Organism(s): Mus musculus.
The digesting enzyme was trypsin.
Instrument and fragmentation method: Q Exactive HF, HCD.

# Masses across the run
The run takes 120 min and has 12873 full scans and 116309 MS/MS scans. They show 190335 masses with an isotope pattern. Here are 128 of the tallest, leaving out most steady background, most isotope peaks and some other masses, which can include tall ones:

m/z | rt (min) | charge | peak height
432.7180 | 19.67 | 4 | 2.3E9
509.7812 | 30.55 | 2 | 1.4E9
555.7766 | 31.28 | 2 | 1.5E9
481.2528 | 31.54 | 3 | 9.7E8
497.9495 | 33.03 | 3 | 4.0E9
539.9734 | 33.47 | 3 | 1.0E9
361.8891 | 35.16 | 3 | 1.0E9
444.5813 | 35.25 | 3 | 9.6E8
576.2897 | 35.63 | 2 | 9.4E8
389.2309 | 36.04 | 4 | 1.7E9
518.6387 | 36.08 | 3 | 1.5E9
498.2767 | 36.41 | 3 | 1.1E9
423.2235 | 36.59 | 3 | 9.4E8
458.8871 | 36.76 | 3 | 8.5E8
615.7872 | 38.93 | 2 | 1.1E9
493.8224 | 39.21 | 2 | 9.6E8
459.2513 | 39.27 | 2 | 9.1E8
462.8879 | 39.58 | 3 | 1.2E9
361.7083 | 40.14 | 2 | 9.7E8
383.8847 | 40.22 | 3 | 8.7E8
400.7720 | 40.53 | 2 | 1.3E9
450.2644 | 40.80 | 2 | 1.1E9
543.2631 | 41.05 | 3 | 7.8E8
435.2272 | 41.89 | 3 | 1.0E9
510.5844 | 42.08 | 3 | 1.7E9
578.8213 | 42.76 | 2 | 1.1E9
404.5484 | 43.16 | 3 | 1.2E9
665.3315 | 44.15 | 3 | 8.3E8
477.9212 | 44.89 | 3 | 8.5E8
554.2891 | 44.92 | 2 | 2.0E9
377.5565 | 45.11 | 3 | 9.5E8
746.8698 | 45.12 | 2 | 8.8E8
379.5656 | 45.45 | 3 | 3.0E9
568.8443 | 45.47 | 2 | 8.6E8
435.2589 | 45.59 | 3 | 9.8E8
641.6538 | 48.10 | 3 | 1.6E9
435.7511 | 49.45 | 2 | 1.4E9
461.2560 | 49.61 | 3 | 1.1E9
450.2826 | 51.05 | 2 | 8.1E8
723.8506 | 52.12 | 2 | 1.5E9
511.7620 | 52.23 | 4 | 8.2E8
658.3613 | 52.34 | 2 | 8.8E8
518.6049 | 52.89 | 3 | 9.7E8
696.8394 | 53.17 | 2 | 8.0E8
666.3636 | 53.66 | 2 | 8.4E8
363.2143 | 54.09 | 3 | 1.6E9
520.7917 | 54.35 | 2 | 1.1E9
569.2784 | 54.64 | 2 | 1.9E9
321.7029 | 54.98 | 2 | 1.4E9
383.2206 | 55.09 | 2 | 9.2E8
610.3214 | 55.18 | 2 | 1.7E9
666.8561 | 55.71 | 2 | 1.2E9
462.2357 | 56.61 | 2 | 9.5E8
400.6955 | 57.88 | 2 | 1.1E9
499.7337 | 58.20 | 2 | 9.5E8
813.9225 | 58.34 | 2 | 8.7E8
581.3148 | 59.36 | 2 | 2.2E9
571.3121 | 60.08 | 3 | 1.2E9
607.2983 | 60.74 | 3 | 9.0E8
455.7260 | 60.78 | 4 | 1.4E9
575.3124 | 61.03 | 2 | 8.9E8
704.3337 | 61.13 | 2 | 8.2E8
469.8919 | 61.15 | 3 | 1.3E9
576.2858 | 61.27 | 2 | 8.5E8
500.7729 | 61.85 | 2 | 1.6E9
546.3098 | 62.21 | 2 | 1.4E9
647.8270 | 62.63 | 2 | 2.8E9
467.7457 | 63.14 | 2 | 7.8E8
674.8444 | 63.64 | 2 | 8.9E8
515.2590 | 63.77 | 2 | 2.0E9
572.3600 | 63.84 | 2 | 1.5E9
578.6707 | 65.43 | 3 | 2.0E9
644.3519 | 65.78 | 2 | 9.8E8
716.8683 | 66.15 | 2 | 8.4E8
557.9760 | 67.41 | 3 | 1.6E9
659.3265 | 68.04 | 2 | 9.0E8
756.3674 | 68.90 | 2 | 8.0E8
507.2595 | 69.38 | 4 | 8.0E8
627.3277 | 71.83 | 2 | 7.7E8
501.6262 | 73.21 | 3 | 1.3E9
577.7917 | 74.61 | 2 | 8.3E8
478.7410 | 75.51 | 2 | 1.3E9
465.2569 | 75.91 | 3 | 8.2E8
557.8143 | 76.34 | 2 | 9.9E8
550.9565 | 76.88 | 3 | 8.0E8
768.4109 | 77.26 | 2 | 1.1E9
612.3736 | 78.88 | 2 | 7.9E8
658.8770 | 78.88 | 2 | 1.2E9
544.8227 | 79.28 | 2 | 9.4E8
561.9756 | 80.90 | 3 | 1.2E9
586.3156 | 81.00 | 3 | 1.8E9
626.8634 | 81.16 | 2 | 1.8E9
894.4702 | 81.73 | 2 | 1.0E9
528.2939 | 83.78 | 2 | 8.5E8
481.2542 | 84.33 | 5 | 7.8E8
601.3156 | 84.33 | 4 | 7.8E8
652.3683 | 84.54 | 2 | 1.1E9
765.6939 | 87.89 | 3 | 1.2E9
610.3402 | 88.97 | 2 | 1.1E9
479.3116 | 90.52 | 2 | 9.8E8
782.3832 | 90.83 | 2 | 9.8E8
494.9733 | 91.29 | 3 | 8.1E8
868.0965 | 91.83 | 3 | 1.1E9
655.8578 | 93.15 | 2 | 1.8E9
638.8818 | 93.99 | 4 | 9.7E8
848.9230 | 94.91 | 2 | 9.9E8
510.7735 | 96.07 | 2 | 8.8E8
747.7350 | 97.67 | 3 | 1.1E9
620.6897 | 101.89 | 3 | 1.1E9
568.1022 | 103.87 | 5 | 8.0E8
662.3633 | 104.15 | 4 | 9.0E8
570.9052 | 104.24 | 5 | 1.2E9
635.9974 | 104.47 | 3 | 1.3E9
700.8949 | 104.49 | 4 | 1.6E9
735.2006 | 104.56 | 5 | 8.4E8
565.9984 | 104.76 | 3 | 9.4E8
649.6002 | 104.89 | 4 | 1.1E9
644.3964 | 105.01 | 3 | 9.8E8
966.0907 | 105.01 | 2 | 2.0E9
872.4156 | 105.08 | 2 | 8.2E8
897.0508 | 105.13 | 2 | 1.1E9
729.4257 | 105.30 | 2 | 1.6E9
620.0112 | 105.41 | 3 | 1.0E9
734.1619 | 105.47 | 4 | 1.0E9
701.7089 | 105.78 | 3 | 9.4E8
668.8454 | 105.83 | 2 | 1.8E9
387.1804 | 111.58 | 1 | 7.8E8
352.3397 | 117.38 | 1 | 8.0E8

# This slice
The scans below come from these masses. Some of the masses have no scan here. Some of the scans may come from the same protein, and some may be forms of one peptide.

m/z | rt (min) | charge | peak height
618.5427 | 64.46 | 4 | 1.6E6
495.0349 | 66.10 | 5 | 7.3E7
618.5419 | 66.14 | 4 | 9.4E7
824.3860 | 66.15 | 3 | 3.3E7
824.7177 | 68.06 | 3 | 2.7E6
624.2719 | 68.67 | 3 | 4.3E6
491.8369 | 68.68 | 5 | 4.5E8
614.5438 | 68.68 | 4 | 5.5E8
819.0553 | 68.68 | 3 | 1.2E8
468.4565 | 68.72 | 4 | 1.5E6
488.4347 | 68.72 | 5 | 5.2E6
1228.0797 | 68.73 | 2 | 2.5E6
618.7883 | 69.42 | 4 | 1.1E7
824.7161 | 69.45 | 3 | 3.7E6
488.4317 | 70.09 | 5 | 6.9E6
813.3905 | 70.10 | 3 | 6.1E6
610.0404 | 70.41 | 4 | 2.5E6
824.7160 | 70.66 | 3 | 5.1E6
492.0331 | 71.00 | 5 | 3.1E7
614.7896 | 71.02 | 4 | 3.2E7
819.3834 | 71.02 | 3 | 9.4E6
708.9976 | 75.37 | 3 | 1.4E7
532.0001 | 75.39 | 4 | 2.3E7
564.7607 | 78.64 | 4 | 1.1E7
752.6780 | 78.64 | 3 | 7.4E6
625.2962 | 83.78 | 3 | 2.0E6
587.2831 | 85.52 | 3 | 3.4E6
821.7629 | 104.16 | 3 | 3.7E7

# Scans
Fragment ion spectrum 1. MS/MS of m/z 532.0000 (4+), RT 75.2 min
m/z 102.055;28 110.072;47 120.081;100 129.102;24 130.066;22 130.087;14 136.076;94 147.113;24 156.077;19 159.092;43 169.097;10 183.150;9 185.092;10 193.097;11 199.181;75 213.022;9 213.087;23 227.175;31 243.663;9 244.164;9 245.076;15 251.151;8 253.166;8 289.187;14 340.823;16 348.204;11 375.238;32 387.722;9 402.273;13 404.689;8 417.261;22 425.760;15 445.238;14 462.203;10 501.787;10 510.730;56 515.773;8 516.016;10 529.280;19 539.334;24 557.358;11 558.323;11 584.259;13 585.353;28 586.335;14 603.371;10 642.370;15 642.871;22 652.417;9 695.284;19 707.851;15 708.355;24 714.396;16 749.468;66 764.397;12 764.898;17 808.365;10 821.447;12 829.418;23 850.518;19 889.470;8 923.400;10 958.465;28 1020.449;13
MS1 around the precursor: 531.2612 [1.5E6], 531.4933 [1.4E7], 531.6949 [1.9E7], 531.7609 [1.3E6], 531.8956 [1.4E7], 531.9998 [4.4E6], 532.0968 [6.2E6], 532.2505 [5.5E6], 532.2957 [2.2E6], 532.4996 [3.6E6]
Peptide: LRFPAEDEFPDLSSHNNH
Match confidence: 0.99
Source protein: Creatine kinase B-type (Ckb, Q04447)
Fragment annotation: 156.077 is y1, 695.284 is y6, 808.365 is y7, 404.689 is y7 2+, 923.400 is y8, 462.203 is y8 2+, 1020.449 is y9, 510.730 is y9 2+, 340.823 is y9 3+, 584.259 is y10 2+, 417.261 is b3, 585.353 is b5, 714.396 is b6, 829.418 is b7, 958.465 is b8, 253.166 is b2-NH3, 557.358 is a5, 102.055 is Imm-E, 110.072 is Imm-H, 120.081 is Imm-F

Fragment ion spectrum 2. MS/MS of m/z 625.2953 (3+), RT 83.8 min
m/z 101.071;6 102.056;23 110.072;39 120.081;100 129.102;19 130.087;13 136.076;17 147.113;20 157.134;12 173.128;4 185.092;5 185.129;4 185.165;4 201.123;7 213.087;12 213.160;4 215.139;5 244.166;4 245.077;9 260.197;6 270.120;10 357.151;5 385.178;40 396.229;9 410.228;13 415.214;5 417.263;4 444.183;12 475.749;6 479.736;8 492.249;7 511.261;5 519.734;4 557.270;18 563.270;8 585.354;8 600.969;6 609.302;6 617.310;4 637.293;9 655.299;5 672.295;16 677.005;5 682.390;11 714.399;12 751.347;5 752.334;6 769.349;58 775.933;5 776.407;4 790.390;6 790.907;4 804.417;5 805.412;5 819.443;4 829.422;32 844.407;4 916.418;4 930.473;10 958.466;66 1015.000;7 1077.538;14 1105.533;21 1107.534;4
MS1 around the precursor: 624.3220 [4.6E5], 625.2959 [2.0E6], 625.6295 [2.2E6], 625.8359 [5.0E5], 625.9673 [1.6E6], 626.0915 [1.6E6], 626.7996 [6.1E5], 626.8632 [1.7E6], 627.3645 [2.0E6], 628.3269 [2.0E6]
Compared with scan 1, the neutral mass is about 251.11 Da lighter. Recurring here: scan 1's b3, b5, b6, b7 and b8. Shifted by that mass, divided by the ion's charge: scan 1's y6 to 444.183 (y4 here), y7 to 557.270 (y5 here), y8 to 672.295 (y6 here), y9 to 769.349 (y7 here), y9 2+ to 385.178 (y7 2+ here).
Peptide: LRFPAEDEFPDLSSHN
Match confidence: 0.99
Source protein: Creatine kinase B-type (Ckb, Q04447)
Fragment annotation: 270.120 is y2, 357.151 is y3, 444.183 is y4, 557.270 is y5, 672.295 is y6, 769.349 is y7, 385.178 is y7 2+, 916.418 is y8, 417.263 is b3, 585.354 is b5, 714.399 is b6, 829.422 is b7, 415.214 is b7 2+, 958.466 is b8, 479.736 is b8 2+, 1105.533 is b9, 751.347 is y7-H2O, 930.473 is a8, 1077.538 is a9, 173.128 is LS-CO internal, 185.092 is PD-CO internal, 201.123 is LS internal, 213.087 is PD internal, 245.077 is ED internal, 637.293 is PDLSSH internal, 102.056 is Imm-E, 110.072 is Imm-H, 120.081 is Imm-F

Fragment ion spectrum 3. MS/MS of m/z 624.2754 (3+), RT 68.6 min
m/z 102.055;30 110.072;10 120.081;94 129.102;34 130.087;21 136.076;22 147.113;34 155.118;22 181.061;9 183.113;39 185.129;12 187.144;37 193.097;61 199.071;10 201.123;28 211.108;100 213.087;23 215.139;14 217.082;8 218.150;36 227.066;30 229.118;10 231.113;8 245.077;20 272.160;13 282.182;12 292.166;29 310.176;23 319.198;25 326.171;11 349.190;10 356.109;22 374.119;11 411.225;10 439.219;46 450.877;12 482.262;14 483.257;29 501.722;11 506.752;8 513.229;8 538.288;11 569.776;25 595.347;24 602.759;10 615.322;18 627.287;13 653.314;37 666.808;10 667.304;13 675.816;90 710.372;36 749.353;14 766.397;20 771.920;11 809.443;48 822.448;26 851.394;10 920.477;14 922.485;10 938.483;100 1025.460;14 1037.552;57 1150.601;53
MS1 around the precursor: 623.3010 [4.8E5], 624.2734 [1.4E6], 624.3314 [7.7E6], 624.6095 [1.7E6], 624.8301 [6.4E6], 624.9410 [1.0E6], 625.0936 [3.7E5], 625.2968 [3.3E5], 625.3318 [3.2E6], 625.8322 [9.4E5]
Peptide: EDEFPDLSSHNNHMAK
Match confidence: 0.99
Source protein: Creatine kinase B-type (Ckb, Q04447)
Fragment annotation: 147.113 is y1, 218.150 is y2, 349.190 is y3, 851.394 is y7, 1025.460 is y9, 513.229 is y9 2+, 569.776 is y10 2+, 627.287 is y11 2+, 675.816 is y12 2+, 749.353 is y13 2+, 245.077 is b2, 374.119 is b3, 129.102 is y1-H2O, 130.087 is y1-NH3, 201.123 is y2-NH3, 666.808 is y12-H2O 2+, 667.304 is y12-NH3 2+, 227.066 is b2-H2O, 356.109 is b3-H2O, 102.055 is a1, 217.082 is a2, 326.171 is PDL internal, 110.072 is Imm-H, 120.081 is Imm-F

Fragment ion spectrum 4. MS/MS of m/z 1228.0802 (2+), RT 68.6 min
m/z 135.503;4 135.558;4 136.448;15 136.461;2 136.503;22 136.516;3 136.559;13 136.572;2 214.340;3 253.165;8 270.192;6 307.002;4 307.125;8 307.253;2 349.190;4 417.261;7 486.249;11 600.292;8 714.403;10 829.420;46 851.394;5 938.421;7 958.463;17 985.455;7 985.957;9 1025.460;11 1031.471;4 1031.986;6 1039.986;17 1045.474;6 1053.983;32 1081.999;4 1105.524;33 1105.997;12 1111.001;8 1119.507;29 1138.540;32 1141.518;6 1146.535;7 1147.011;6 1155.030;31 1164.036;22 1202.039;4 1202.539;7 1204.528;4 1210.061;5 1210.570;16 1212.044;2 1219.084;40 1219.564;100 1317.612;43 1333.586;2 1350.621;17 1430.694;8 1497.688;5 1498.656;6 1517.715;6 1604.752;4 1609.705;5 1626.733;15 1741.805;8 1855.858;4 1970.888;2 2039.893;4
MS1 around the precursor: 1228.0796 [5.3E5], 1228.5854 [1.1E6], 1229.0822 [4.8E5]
Against scan 1, this peptide measures about 330.17 Da heavier. Shared peaks include that scan's b3, b7 and b8. Shifted by that mass: that scan's y1 to 486.249 (y4 here), y6 to 1025.460 (y9 here), y7 to 1138.540 (y10 here), y9 to 1350.621 (y12 here).
Peptide: LRFPAEDEFPDLSSHNNHMAK
Match confidence: 0.99
Source protein: Creatine kinase B-type (Ckb, Q04447)
Fragment annotation: 349.190 is y3, 486.249 is y4, 600.292 is y5, 851.394 is y7, 938.421 is y8, 1025.460 is y9, 1138.540 is y10, 1350.621 is y12, 1497.688 is y13, 1626.733 is y14, 270.192 is b2, 417.261 is b3, 829.420 is b7, 958.463 is b8, 1105.524 is b9, 1317.612 is b11, 1430.694 is b12, 1517.715 is b13, 1604.752 is b14, 1741.805 is b15, 1855.858 is b16, 985.455 is b17 2+, 1053.983 is b18 2+, 1119.507 is b19 2+, 1155.030 is b20 2+, 1333.586 is y12-NH3, 1609.705 is y14-NH3, 253.165 is b2-NH3, 1045.474 is b18-NH3 2+, 1111.001 is b19-NH3 2+, 1219.564 is precursor-NH3 2+, 985.957 is b17 2+ iso1

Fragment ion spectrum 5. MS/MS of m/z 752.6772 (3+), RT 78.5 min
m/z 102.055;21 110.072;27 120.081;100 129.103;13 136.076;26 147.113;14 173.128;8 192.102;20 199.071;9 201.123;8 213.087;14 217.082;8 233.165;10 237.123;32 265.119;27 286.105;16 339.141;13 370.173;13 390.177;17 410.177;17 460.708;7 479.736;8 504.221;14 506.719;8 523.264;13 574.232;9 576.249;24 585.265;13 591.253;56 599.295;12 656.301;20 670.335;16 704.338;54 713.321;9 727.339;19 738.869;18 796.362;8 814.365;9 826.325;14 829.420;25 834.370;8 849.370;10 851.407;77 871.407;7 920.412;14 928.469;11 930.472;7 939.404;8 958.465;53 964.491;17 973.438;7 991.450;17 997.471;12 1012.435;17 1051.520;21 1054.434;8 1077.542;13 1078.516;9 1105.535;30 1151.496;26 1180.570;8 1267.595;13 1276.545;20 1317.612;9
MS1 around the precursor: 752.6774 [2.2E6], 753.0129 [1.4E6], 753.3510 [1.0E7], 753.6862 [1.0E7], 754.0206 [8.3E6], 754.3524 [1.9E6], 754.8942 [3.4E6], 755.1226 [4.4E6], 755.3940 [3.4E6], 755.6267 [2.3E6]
Against scan 1, this peptide measures about 131.04 Da heavier. The peaks in common include scan 1's b7 and b8. Moved by the same mass, divided by the ion's charge: that scan's y6 to 826.325 (y7 here), y7 to 939.404 (y8 here), y8 to 1054.434 (y9 here), y9 to 1151.496 (y10 here), y9 2+ to 576.249 (y10 2+ here).
Peptide: LRFPAEDEFPDLSSHNNHM
Match confidence: 0.90
Source protein: Creatine kinase B-type (Ckb, Q04447)
Fragment annotation: 826.325 is y7, 939.404 is y8, 1054.434 is y9, 1151.496 is y10, 576.249 is y10 2+, 829.420 is b7, 958.465 is b8, 479.736 is b8 2+, 1105.535 is b9, 1317.612 is b11, 871.407 is b15 2+, 930.472 is a8, 1077.542 is a9, 339.141 is SHN internal, 102.055 is Imm-E, 110.072 is Imm-H, 120.081 is Imm-F

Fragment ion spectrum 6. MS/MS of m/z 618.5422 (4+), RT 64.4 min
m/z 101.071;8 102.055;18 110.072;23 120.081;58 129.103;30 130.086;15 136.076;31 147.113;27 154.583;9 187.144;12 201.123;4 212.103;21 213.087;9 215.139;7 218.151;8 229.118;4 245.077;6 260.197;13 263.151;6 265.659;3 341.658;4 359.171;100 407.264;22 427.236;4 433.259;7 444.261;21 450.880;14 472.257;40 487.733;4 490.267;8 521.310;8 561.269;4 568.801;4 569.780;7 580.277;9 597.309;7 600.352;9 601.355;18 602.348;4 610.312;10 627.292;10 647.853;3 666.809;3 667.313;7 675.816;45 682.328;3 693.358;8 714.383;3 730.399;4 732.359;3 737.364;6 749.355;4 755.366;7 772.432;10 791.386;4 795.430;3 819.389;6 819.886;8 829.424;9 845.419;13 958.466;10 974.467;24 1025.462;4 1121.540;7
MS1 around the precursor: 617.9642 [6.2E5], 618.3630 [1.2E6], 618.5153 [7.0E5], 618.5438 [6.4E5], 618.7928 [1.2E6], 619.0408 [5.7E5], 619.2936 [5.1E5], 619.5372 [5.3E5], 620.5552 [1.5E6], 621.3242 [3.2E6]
Peptide: LRFP[Oxidation]AEDEFPDLSSHNNHMAK
Match confidence: 0.45
Source protein: Creatine kinase B-type (Ckb, Q04447), if the peptide is right
Fragment annotation: 147.113 is y1, 218.151 is y2, 1025.462 is y9, 569.780 is y10 2+, 627.292 is y11 2+, 675.816 is y12 2+, 450.880 is y12 3+, 749.355 is y13 2+, 265.659 is b4 2+, 601.355 is b5, 730.399 is b6, 845.419 is b7, 974.467 is b8, 487.733 is b8 2+, 1121.540 is b9, 561.269 is b9 2+, 667.313 is b11 2+, 129.103 is y1-H2O, 130.086 is y1-NH3, 201.123 is y2-NH3, 666.809 is y12-H2O 2+, 102.055 is Imm-E, 110.072 is Imm-H, 120.081 is Imm-F

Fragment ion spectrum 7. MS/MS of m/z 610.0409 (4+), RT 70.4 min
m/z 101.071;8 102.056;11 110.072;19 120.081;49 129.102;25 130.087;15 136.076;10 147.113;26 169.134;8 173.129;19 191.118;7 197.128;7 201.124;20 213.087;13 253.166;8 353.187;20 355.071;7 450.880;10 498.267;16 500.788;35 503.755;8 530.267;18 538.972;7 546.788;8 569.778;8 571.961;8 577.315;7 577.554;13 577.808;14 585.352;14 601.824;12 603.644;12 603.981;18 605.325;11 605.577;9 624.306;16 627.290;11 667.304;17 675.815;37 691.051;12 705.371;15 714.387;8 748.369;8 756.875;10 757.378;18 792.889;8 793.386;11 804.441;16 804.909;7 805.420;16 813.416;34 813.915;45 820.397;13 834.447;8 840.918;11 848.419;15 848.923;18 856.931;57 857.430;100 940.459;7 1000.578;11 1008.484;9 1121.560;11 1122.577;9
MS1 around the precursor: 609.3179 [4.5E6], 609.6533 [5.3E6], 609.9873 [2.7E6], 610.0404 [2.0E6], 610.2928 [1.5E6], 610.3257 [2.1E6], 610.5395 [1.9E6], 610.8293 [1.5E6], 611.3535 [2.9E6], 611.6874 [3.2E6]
Peptide: LRFPAED[Dehydrated]EFPDLSSHNNHMAK
Match confidence: 0.30
Competing matches: LRFPAEDE[Dehydrated]FPDLSSHNNHMAK (0.10)
Source protein: Creatine kinase B-type (Ckb, Q04447), if the peptide is right
Fragment annotation for the leading candidate: 147.113 is y1, 569.778 is y10 2+, 627.290 is y11 2+, 675.815 is y12 2+, 450.880 is y12 3+, 585.352 is b5, 940.459 is b8, 129.102 is y1-H2O, 130.087 is y1-NH3, 201.124 is y2-NH3, 667.304 is y12-NH3 2+, 253.166 is b2-NH3, 102.056 is Imm-E, 110.072 is Imm-H, 120.081 is Imm-F

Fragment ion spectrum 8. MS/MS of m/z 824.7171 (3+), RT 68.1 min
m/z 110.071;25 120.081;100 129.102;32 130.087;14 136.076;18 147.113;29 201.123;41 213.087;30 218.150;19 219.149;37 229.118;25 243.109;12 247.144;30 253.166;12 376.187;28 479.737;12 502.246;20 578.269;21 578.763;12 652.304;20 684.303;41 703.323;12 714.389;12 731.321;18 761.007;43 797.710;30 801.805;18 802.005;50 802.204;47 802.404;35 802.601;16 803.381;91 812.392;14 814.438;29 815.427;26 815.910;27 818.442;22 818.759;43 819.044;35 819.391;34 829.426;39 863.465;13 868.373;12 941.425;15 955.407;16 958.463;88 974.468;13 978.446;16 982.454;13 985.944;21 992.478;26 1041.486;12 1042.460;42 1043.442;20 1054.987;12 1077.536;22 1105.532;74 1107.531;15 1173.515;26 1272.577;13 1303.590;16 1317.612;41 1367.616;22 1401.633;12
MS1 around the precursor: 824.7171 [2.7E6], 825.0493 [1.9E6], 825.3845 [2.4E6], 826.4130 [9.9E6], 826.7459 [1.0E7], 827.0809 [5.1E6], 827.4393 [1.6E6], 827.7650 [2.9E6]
Against scan 4, the neutral mass is about 16.98 Da heavier. Recurring here: that scan's b7, b8, b9 and b11. Moved by the same mass: that scan's y7 to 868.373, y8 to 955.407, y12 to 1367.616.
Peptide: LRFPAEDEFPDLSSHNN[Deamidated]HM[Oxidation]AK
Match confidence: 0.55
Competing matches: LRFPAEDEFPDLSSHN[Deamidated]NHM[Oxidation]AK (0.30); LRFPAEDEFPDLSSHNN[Deamidated]H[Oxidation]MAK (0.15)
Source protein: Creatine kinase B-type (Ckb, Q04447)
Fragment annotation for the leading candidate: 147.113 is y1, 218.150 is y2, 502.246 is y4, 731.321 is y6, 868.373 is y7, 955.407 is y8, 578.269 is y10 2+, 1367.616 is y12, 684.303 is y12 2+, 714.389 is b6, 829.426 is b7, 958.463 is b8, 479.737 is b8 2+, 1105.532 is b9, 1317.612 is b11, 985.944 is b17 2+, 129.102 is y1-H2O, 130.087 is y1-NH3, 201.123 is y2-NH3, 243.109 is y4-NH3 2+, 978.446 is y9-CH4SO, 652.304 is y12-CH4SO 2+, 253.166 is b2-NH3, 812.392 is b7-NH3, 941.425 is b8-NH3, 1077.536 is a9, 803.381 is precursor-CH4SO 3+, 819.044 is precursor-NH3 3+, 213.087 is PD internal, 229.118 is DL internal, 110.071 is Imm-H, 120.081 is Imm-F

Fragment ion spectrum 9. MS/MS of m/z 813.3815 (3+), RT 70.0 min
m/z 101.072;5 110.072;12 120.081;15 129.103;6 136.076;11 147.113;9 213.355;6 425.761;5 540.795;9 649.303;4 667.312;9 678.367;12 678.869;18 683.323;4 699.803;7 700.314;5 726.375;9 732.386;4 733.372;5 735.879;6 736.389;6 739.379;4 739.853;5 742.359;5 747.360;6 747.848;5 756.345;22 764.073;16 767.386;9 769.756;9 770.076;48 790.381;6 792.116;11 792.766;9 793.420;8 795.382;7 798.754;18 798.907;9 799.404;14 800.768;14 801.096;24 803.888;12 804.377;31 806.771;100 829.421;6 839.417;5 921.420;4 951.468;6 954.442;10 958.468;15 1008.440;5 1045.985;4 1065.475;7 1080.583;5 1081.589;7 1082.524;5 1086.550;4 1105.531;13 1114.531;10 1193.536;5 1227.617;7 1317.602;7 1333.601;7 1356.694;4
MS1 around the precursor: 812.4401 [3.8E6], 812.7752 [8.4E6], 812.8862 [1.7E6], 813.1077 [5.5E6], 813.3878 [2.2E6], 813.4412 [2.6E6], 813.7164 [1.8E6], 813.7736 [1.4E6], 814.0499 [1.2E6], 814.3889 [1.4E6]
Peptide: LRFPAEDEFPDLSSHN[Ammonia-loss]NHMAK
Match confidence: 0.20
Competing matches: LRFPAEDEFPDLSSHNN[Ammonia-loss]HMAK (0.20)
Source protein: Creatine kinase B-type (Ckb, Q04447), if the peptide is right
Fragment annotation for the leading candidate: 147.113 is y1, 1008.440 is y9, 1333.601 is y12, 667.312 is y12 2+, 829.421 is b7, 958.468 is b8, 1105.531 is b9, 1317.602 is b11, 129.103 is y1-H2O, 110.072 is Imm-H, 120.081 is Imm-F

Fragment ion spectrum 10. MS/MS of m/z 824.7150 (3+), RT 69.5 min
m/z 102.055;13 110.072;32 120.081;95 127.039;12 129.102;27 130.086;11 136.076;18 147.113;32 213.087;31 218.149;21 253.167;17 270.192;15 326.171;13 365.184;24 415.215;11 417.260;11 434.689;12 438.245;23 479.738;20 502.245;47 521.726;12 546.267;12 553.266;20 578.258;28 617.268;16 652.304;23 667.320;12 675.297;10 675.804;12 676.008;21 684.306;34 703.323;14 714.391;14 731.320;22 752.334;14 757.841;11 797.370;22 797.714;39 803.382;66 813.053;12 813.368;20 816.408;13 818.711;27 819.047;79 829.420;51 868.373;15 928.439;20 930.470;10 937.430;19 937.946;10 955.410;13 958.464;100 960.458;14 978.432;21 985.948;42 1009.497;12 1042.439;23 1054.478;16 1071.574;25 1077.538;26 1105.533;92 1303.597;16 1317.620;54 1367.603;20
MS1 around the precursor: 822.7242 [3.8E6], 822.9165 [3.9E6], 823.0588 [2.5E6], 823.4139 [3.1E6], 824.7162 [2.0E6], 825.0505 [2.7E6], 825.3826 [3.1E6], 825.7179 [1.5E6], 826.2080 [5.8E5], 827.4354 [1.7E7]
Compared with scan 4, the neutral mass is about 16.98 Da heavier. Recurring here: scan 4's b2, b3, b7, b8, b9 and b11. Moved by the same mass: scan 4's y5 to 617.268, y7 to 868.373, y8 to 955.410, y9 to 1042.439, y12 to 1367.603.
Peptide: LRFPAEDEFPDLSSHNN[Deamidated]HM[Oxidation]AK
Match confidence: 0.95
Source protein: Creatine kinase B-type (Ckb, Q04447)
Fragment annotation: 147.113 is y1, 218.149 is y2, 365.184 is y3, 502.245 is y4, 617.268 is y5, 731.320 is y6, 868.373 is y7, 434.689 is y7 2+, 955.410 is y8, 1042.439 is y9, 521.726 is y9 2+, 578.258 is y10 2+, 1367.603 is y12, 684.306 is y12 2+, 757.841 is y13 2+, 270.192 is b2, 417.260 is b3, 714.391 is b6, 829.420 is b7, 415.215 is b7 2+, 958.464 is b8, 479.738 is b8 2+, 1105.533 is b9, 553.266 is b9 2+, 1317.620 is b11, 928.439 is b16 2+, 985.948 is b17 2+, 1054.478 is b18 2+, 129.102 is y1-H2O, 130.086 is y1-NH3, 438.245 is y4-CH4SO, 667.320 is y6-CH4SO, 546.267 is y10-CH4SO 2+, 1303.597 is y12-CH4SO, 652.304 is y12-CH4SO 2+, 675.297 is y12-H2O 2+, 675.804 is y12-NH3 2+, 813.368 is y14-H2O 2+, 253.167 is b2-NH3, 930.470 is a8, 1077.538 is a9, 803.382 is precursor-CH4SO 3+, 818.711 is precursor-H2O 3+, 819.047 is precursor-NH3 3+, 213.087 is PD internal, 326.171 is PDL internal, 102.055 is Imm-E, 110.072 is Imm-H, 120.081 is Imm-F

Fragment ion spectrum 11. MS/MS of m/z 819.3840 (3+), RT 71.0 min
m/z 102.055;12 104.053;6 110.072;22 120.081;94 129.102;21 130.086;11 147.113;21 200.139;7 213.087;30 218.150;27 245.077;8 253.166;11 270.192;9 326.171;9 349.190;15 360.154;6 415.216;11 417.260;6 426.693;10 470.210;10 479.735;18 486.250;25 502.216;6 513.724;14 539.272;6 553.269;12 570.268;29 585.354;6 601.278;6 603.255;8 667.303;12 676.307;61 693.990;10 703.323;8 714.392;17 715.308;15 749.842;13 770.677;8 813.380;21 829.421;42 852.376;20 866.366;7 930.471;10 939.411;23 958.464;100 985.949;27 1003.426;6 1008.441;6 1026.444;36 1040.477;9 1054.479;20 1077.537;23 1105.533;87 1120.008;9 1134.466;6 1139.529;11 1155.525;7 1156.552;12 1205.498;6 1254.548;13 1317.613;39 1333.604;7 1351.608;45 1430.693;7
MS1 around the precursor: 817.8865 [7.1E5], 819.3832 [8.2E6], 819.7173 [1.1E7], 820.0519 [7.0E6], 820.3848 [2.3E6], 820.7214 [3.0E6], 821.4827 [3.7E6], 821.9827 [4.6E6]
Compared with scan 4, the neutral mass is about 0.98 Da heavier. Shared peaks include that scan's b3, b7, b8, b9, b11, b12, y3 and y4. Moved by the same mass, divided by the ion's charge: that scan's b17 2+ to 985.949, b18 2+ to 1054.479, b19 2+ to 1120.008, b20 2+ to 1155.525, y5 to 601.278.
Peptide: LRFPAEDEFPDLSSHNN[Deamidated]HMAK
Match confidence: 0.95
Competing matches: LRFPAEDEFPDLSSHN[Deamidated]NHMAK (0.05)
Source protein: Creatine kinase B-type (Ckb, Q04447)
Fragment annotation for the leading candidate: 147.113 is y1, 218.150 is y2, 349.190 is y3, 486.250 is y4, 601.278 is y5, 852.376 is y7, 426.693 is y7 2+, 939.411 is y8, 470.210 is y8 2+, 1026.444 is y9, 513.724 is y9 2+, 1139.529 is y10, 570.268 is y10 2+, 1254.548 is y11, 1351.608 is y12, 676.307 is y12 2+, 749.842 is y13 2+, 270.192 is b2, 417.260 is b3, 585.354 is b5, 714.392 is b6, 829.421 is b7, 415.216 is b7 2+, 958.464 is b8, 479.735 is b8 2+, 1105.533 is b9, 553.269 is b9 2+, 1317.613 is b11, 1430.693 is b12, 985.949 is b17 2+, 1054.479 is b18 2+, 1120.008 is b19 2+, 1155.525 is b20 2+, 129.102 is y1-H2O, 130.086 is y1-NH3, 200.139 is y2-H2O, 1008.441 is y9-H2O, 1333.604 is y12-H2O, 667.303 is y12-H2O 2+, 253.166 is b2-NH3, 930.471 is a8, 1077.537 is a9, 813.380 is precursor-H2O 3+, 213.087 is PD internal, 245.077 is ED internal, 326.171 is PDL internal, 360.154 is FPD internal, 102.055 is Imm-E, 104.053 is Imm-M, 110.072 is Imm-H, 120.081 is Imm-F

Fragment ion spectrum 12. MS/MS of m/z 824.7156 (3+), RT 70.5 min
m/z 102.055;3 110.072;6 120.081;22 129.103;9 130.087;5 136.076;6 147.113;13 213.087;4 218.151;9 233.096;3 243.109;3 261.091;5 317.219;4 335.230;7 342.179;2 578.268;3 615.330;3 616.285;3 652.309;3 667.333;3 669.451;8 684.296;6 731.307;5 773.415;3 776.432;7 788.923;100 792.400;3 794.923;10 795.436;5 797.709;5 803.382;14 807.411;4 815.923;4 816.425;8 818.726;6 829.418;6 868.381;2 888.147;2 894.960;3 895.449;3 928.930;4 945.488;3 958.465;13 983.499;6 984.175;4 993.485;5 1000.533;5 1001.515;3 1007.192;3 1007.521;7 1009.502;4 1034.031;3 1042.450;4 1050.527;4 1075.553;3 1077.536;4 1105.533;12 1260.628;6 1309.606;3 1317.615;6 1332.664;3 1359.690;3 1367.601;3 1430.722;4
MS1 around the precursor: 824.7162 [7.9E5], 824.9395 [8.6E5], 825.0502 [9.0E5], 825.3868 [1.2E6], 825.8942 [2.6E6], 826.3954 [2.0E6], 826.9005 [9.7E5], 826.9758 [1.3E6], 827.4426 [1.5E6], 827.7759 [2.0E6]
Same precursor as scan 10. A modification may sit on another residue here, which would move the fragments between the two sites. The peaks in common include that scan's y1, y2, y6, y7, y9, y10 2+, y12 and y12 2+.
Peptide: LRFPAEDEFPDLSSHN[Deamidated]NHM[Oxidation]AK
Match confidence: 0.70
Competing matches: LRFPAEDEFPDLSSHN[Deamidated]NH[Oxidation]MAK (0.30)
Source protein: Creatine kinase B-type (Ckb, Q04447)
Fragment annotation for the leading candidate: 147.113 is y1, 218.151 is y2, 616.285 is y5, 731.307 is y6, 868.381 is y7, 1042.450 is y9, 578.268 is y10 2+, 1367.601 is y12, 684.296 is y12 2+, 829.418 is b7, 958.465 is b8, 1105.533 is b9, 1317.615 is b11, 1430.722 is b12, 928.930 is b16 2+, 129.103 is y1-H2O, 130.087 is y1-NH3, 243.109 is y4-NH3 2+, 652.309 is y12-CH4SO 2+, 1077.536 is a9, 803.382 is precursor-CH4SO 3+, 818.726 is precursor-H2O 3+, 102.055 is Imm-E, 110.072 is Imm-H, 120.081 is Imm-F

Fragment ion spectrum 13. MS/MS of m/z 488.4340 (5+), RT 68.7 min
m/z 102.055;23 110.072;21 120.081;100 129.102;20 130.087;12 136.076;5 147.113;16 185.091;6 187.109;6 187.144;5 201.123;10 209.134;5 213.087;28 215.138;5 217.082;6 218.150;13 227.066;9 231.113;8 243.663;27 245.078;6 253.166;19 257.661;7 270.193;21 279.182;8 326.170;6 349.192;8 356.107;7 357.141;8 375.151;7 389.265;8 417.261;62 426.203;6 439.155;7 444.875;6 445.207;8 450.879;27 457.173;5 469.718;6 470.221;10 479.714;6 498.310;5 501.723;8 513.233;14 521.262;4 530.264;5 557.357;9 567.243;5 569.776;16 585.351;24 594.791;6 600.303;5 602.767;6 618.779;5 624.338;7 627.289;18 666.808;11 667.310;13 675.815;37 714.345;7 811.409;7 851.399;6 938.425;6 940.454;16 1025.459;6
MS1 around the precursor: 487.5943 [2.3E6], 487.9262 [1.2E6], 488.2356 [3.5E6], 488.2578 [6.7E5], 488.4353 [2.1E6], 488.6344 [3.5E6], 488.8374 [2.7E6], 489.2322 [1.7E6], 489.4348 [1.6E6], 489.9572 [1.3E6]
Peptide: no peptide assigned

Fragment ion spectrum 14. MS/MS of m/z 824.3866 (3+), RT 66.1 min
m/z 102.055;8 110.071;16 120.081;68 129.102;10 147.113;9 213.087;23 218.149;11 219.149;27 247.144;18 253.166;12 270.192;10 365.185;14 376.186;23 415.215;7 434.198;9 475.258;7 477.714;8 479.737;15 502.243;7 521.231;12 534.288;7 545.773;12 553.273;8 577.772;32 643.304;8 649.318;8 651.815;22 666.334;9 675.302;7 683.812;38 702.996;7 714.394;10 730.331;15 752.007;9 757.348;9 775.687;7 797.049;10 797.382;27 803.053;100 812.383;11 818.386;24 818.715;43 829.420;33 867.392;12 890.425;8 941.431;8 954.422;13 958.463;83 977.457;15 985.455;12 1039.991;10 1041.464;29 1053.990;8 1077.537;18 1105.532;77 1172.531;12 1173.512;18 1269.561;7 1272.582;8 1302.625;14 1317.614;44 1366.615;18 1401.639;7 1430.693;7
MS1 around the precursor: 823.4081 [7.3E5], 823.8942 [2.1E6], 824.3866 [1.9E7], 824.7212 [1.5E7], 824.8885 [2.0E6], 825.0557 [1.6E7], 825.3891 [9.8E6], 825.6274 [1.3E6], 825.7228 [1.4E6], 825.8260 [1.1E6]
Against scan 10, the neutral mass is about 0.99 Da lighter. Recurring here: scan 10's b8 2+, b9, b9 2+, b11, y1, y2, y3 and y4. Shifted by that mass, divided by the ion's charge: that scan's b17 2+ to 985.455, b18 2+ to 1053.990, y6 to 730.331, y7 to 867.392, y7 2+ to 434.198.
Peptide: LRFPAEDEFPDLSSHNNHM[Oxidation]AK
Match confidence: 0.99
Source protein: Creatine kinase B-type (Ckb, Q04447)
Fragment annotation: 147.113 is y1, 218.149 is y2, 365.185 is y3, 502.243 is y4, 730.331 is y6, 867.392 is y7, 434.198 is y7 2+, 954.422 is y8, 477.714 is y8 2+, 521.231 is y9 2+, 577.772 is y10 2+, 1269.561 is y11, 1366.615 is y12, 683.812 is y12 2+, 757.348 is y13 2+, 270.192 is b2, 714.394 is b6, 829.420 is b7, 415.215 is b7 2+, 958.463 is b8, 479.737 is b8 2+, 1105.532 is b9, 553.273 is b9 2+, 1317.614 is b11, 1430.693 is b12, 985.455 is b17 2+, 1053.990 is b18 2+, 129.102 is y1-H2O, 666.334 is y6-CH4SO, 890.425 is y8-CH4SO, 977.457 is y9-CH4SO, 545.773 is y10-CH4SO 2+, 1302.625 is y12-CH4SO, 651.815 is y12-CH4SO 2+, 675.302 is y12-NH3 2+, 253.166 is b2-NH3, 941.431 is b8-NH3, 1077.537 is a9, 803.053 is precursor-CH4SO 3+, 818.386 is precursor-H2O 3+, 818.715 is precursor-NH3 3+, 213.087 is PD internal, 102.055 is Imm-E, 110.071 is Imm-H, 120.081 is Imm-F
Likely interfering peptide: FVEVMTEYNATQSK/2 at m/z 823.89, with 247.144 is b2, 376.186 is b3, 475.258 is b4, 534.288 is y5, 1172.531 is y10

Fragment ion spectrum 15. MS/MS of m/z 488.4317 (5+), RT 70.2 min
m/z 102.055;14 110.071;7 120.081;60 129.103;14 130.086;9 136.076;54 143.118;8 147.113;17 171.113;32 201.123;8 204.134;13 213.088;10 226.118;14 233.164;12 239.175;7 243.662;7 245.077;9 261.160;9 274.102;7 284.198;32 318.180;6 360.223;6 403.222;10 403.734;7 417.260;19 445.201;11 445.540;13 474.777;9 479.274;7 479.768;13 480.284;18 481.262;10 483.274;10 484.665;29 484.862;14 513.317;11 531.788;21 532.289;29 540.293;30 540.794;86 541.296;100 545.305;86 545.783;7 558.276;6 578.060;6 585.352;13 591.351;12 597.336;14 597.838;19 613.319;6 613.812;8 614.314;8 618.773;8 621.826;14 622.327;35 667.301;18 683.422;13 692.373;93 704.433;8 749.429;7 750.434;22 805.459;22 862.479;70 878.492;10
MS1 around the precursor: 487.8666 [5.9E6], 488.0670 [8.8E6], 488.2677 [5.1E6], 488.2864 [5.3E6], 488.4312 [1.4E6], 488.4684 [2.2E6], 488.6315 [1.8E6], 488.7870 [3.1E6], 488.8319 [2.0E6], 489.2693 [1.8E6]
Peptide: LRFPAEDEFPDLSSHN[Ammonia-loss]NHMAK
Match confidence: 0.15
Competing matches: LRFPAEDEFPDLSSHNN[Ammonia-loss]HMAK (0.15)
Source protein: Creatine kinase B-type (Ckb, Q04447), if the peptide is right
Fragment annotation for the leading candidate: 147.113 is y1, 618.773 is y11 2+, 667.301 is y12 2+, 445.201 is y12 3+, 417.260 is b3, 585.352 is b5, 129.103 is y1-H2O, 130.086 is y1-NH3, 201.123 is y2-NH3, 102.055 is Imm-E, 110.071 is Imm-H, 120.081 is Imm-F, 445.540 is y12 3+ iso1

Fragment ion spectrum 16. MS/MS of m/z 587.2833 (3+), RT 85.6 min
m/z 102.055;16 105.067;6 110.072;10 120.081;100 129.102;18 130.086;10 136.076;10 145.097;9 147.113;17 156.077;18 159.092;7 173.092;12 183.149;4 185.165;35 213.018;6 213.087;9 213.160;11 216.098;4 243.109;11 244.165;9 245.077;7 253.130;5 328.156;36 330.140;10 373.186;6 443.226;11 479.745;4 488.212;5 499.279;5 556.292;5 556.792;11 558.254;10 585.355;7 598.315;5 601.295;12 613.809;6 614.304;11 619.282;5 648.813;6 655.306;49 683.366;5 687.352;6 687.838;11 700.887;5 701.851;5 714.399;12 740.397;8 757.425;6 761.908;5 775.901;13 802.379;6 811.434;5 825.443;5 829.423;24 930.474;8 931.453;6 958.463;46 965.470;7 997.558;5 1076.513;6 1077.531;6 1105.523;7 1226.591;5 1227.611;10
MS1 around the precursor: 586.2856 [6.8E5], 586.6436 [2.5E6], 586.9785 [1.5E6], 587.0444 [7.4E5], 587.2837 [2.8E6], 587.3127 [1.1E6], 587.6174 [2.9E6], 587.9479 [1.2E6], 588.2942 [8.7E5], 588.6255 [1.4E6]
Compared with scan 2, the neutral mass is about 114.04 Da lighter. The peaks in common include scan 2's b5, b6, b7, b8, b8 2+ and b9. Shifted by that mass: scan 2's y3 to 243.109 (y2 here), y4 to 330.140 (y3 here), y5 to 443.226 (y4 here), y6 to 558.254 (y5 here), y7 to 655.306 (y6 here).
Peptide: LRFPAEDEFPDLSSH
Match confidence: 0.99
Source protein: Creatine kinase B-type (Ckb, Q04447)
Fragment annotation: 156.077 is y1, 243.109 is y2, 330.140 is y3, 443.226 is y4, 558.254 is y5, 655.306 is y6, 328.156 is y6 2+, 802.379 is y7, 585.355 is b5, 714.399 is b6, 829.423 is b7, 958.463 is b8, 479.745 is b8 2+, 1105.523 is b9, 930.474 is a8, 213.087 is PD internal, 245.077 is ED internal, 102.055 is Imm-E, 110.072 is Imm-H, 120.081 is Imm-F

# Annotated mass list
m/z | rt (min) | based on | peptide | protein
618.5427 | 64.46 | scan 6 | LRFP[Oxidation]AEDEFPDLSSHNNHMAK (only a guess) | Ckb, if the peptide is right
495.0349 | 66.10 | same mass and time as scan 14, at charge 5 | LRFPAEDEFPDLSSHNNHM[Oxidation]AK | Ckb
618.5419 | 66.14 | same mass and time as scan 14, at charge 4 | LRFPAEDEFPDLSSHNNHM[Oxidation]AK | Ckb
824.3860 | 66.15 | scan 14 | LRFPAEDEFPDLSSHNNHM[Oxidation]AK | Ckb
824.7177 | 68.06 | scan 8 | LRFPAEDEFPDLSSHNN[Deamidated]HM[Oxidation]AK (site uncertain) | Ckb
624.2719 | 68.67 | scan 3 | EDEFPDLSSHNNHMAK | Ckb
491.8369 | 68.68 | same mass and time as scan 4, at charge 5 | LRFPAEDEFPDLSSHNNHMAK | Ckb
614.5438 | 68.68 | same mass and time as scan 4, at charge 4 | LRFPAEDEFPDLSSHNNHMAK | Ckb
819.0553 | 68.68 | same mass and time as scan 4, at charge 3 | LRFPAEDEFPDLSSHNNHMAK | Ckb
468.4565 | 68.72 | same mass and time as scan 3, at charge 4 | EDEFPDLSSHNNHMAK | Ckb
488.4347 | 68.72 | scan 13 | unassigned | -
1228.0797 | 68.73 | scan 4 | LRFPAEDEFPDLSSHNNHMAK | Ckb
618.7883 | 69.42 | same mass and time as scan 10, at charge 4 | LRFPAEDEFPDLSSHNN[Deamidated]HM[Oxidation]AK | Ckb
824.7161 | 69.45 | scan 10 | LRFPAEDEFPDLSSHNN[Deamidated]HM[Oxidation]AK | Ckb
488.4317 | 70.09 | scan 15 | LRFPAEDEFPDLSSHN[Ammonia-loss]NHMAK (only a guess) | Ckb, if the peptide is right
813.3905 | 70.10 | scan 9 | LRFPAEDEFPDLSSHN[Ammonia-loss]NHMAK (only a guess) | Ckb, if the peptide is right
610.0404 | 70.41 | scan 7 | LRFPAED[Dehydrated]EFPDLSSHNNHMAK (only a guess) | Ckb, if the peptide is right
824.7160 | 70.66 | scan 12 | LRFPAEDEFPDLSSHN[Deamidated]NHM[Oxidation]AK (site uncertain) | Ckb
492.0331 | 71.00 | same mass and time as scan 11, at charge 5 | LRFPAEDEFPDLSSHNN[Deamidated]HMAK (site uncertain) | Ckb
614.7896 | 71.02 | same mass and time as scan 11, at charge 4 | LRFPAEDEFPDLSSHNN[Deamidated]HMAK (site uncertain) | Ckb
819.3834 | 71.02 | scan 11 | LRFPAEDEFPDLSSHNN[Deamidated]HMAK (site uncertain) | Ckb
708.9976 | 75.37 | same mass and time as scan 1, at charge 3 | LRFPAEDEFPDLSSHNNH | Ckb
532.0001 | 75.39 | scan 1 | LRFPAEDEFPDLSSHNNH | Ckb
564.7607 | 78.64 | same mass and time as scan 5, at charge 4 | LRFPAEDEFPDLSSHNNHM | Ckb
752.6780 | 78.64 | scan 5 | LRFPAEDEFPDLSSHNNHM | Ckb
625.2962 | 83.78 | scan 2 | LRFPAEDEFPDLSSHN | Ckb
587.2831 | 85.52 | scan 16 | LRFPAEDEFPDLSSH | Ckb
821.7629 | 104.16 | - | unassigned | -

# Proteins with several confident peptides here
- Scans 1, 2, 3, 4, 5, 8, 10, 11, 12, 14 and 16: 6 peptides of Creatine kinase B-type (Ckb, Q04447). These scans cover residues 12-32 of its 381 residues. Scans 6, 7, 9 and 15 may belong here too.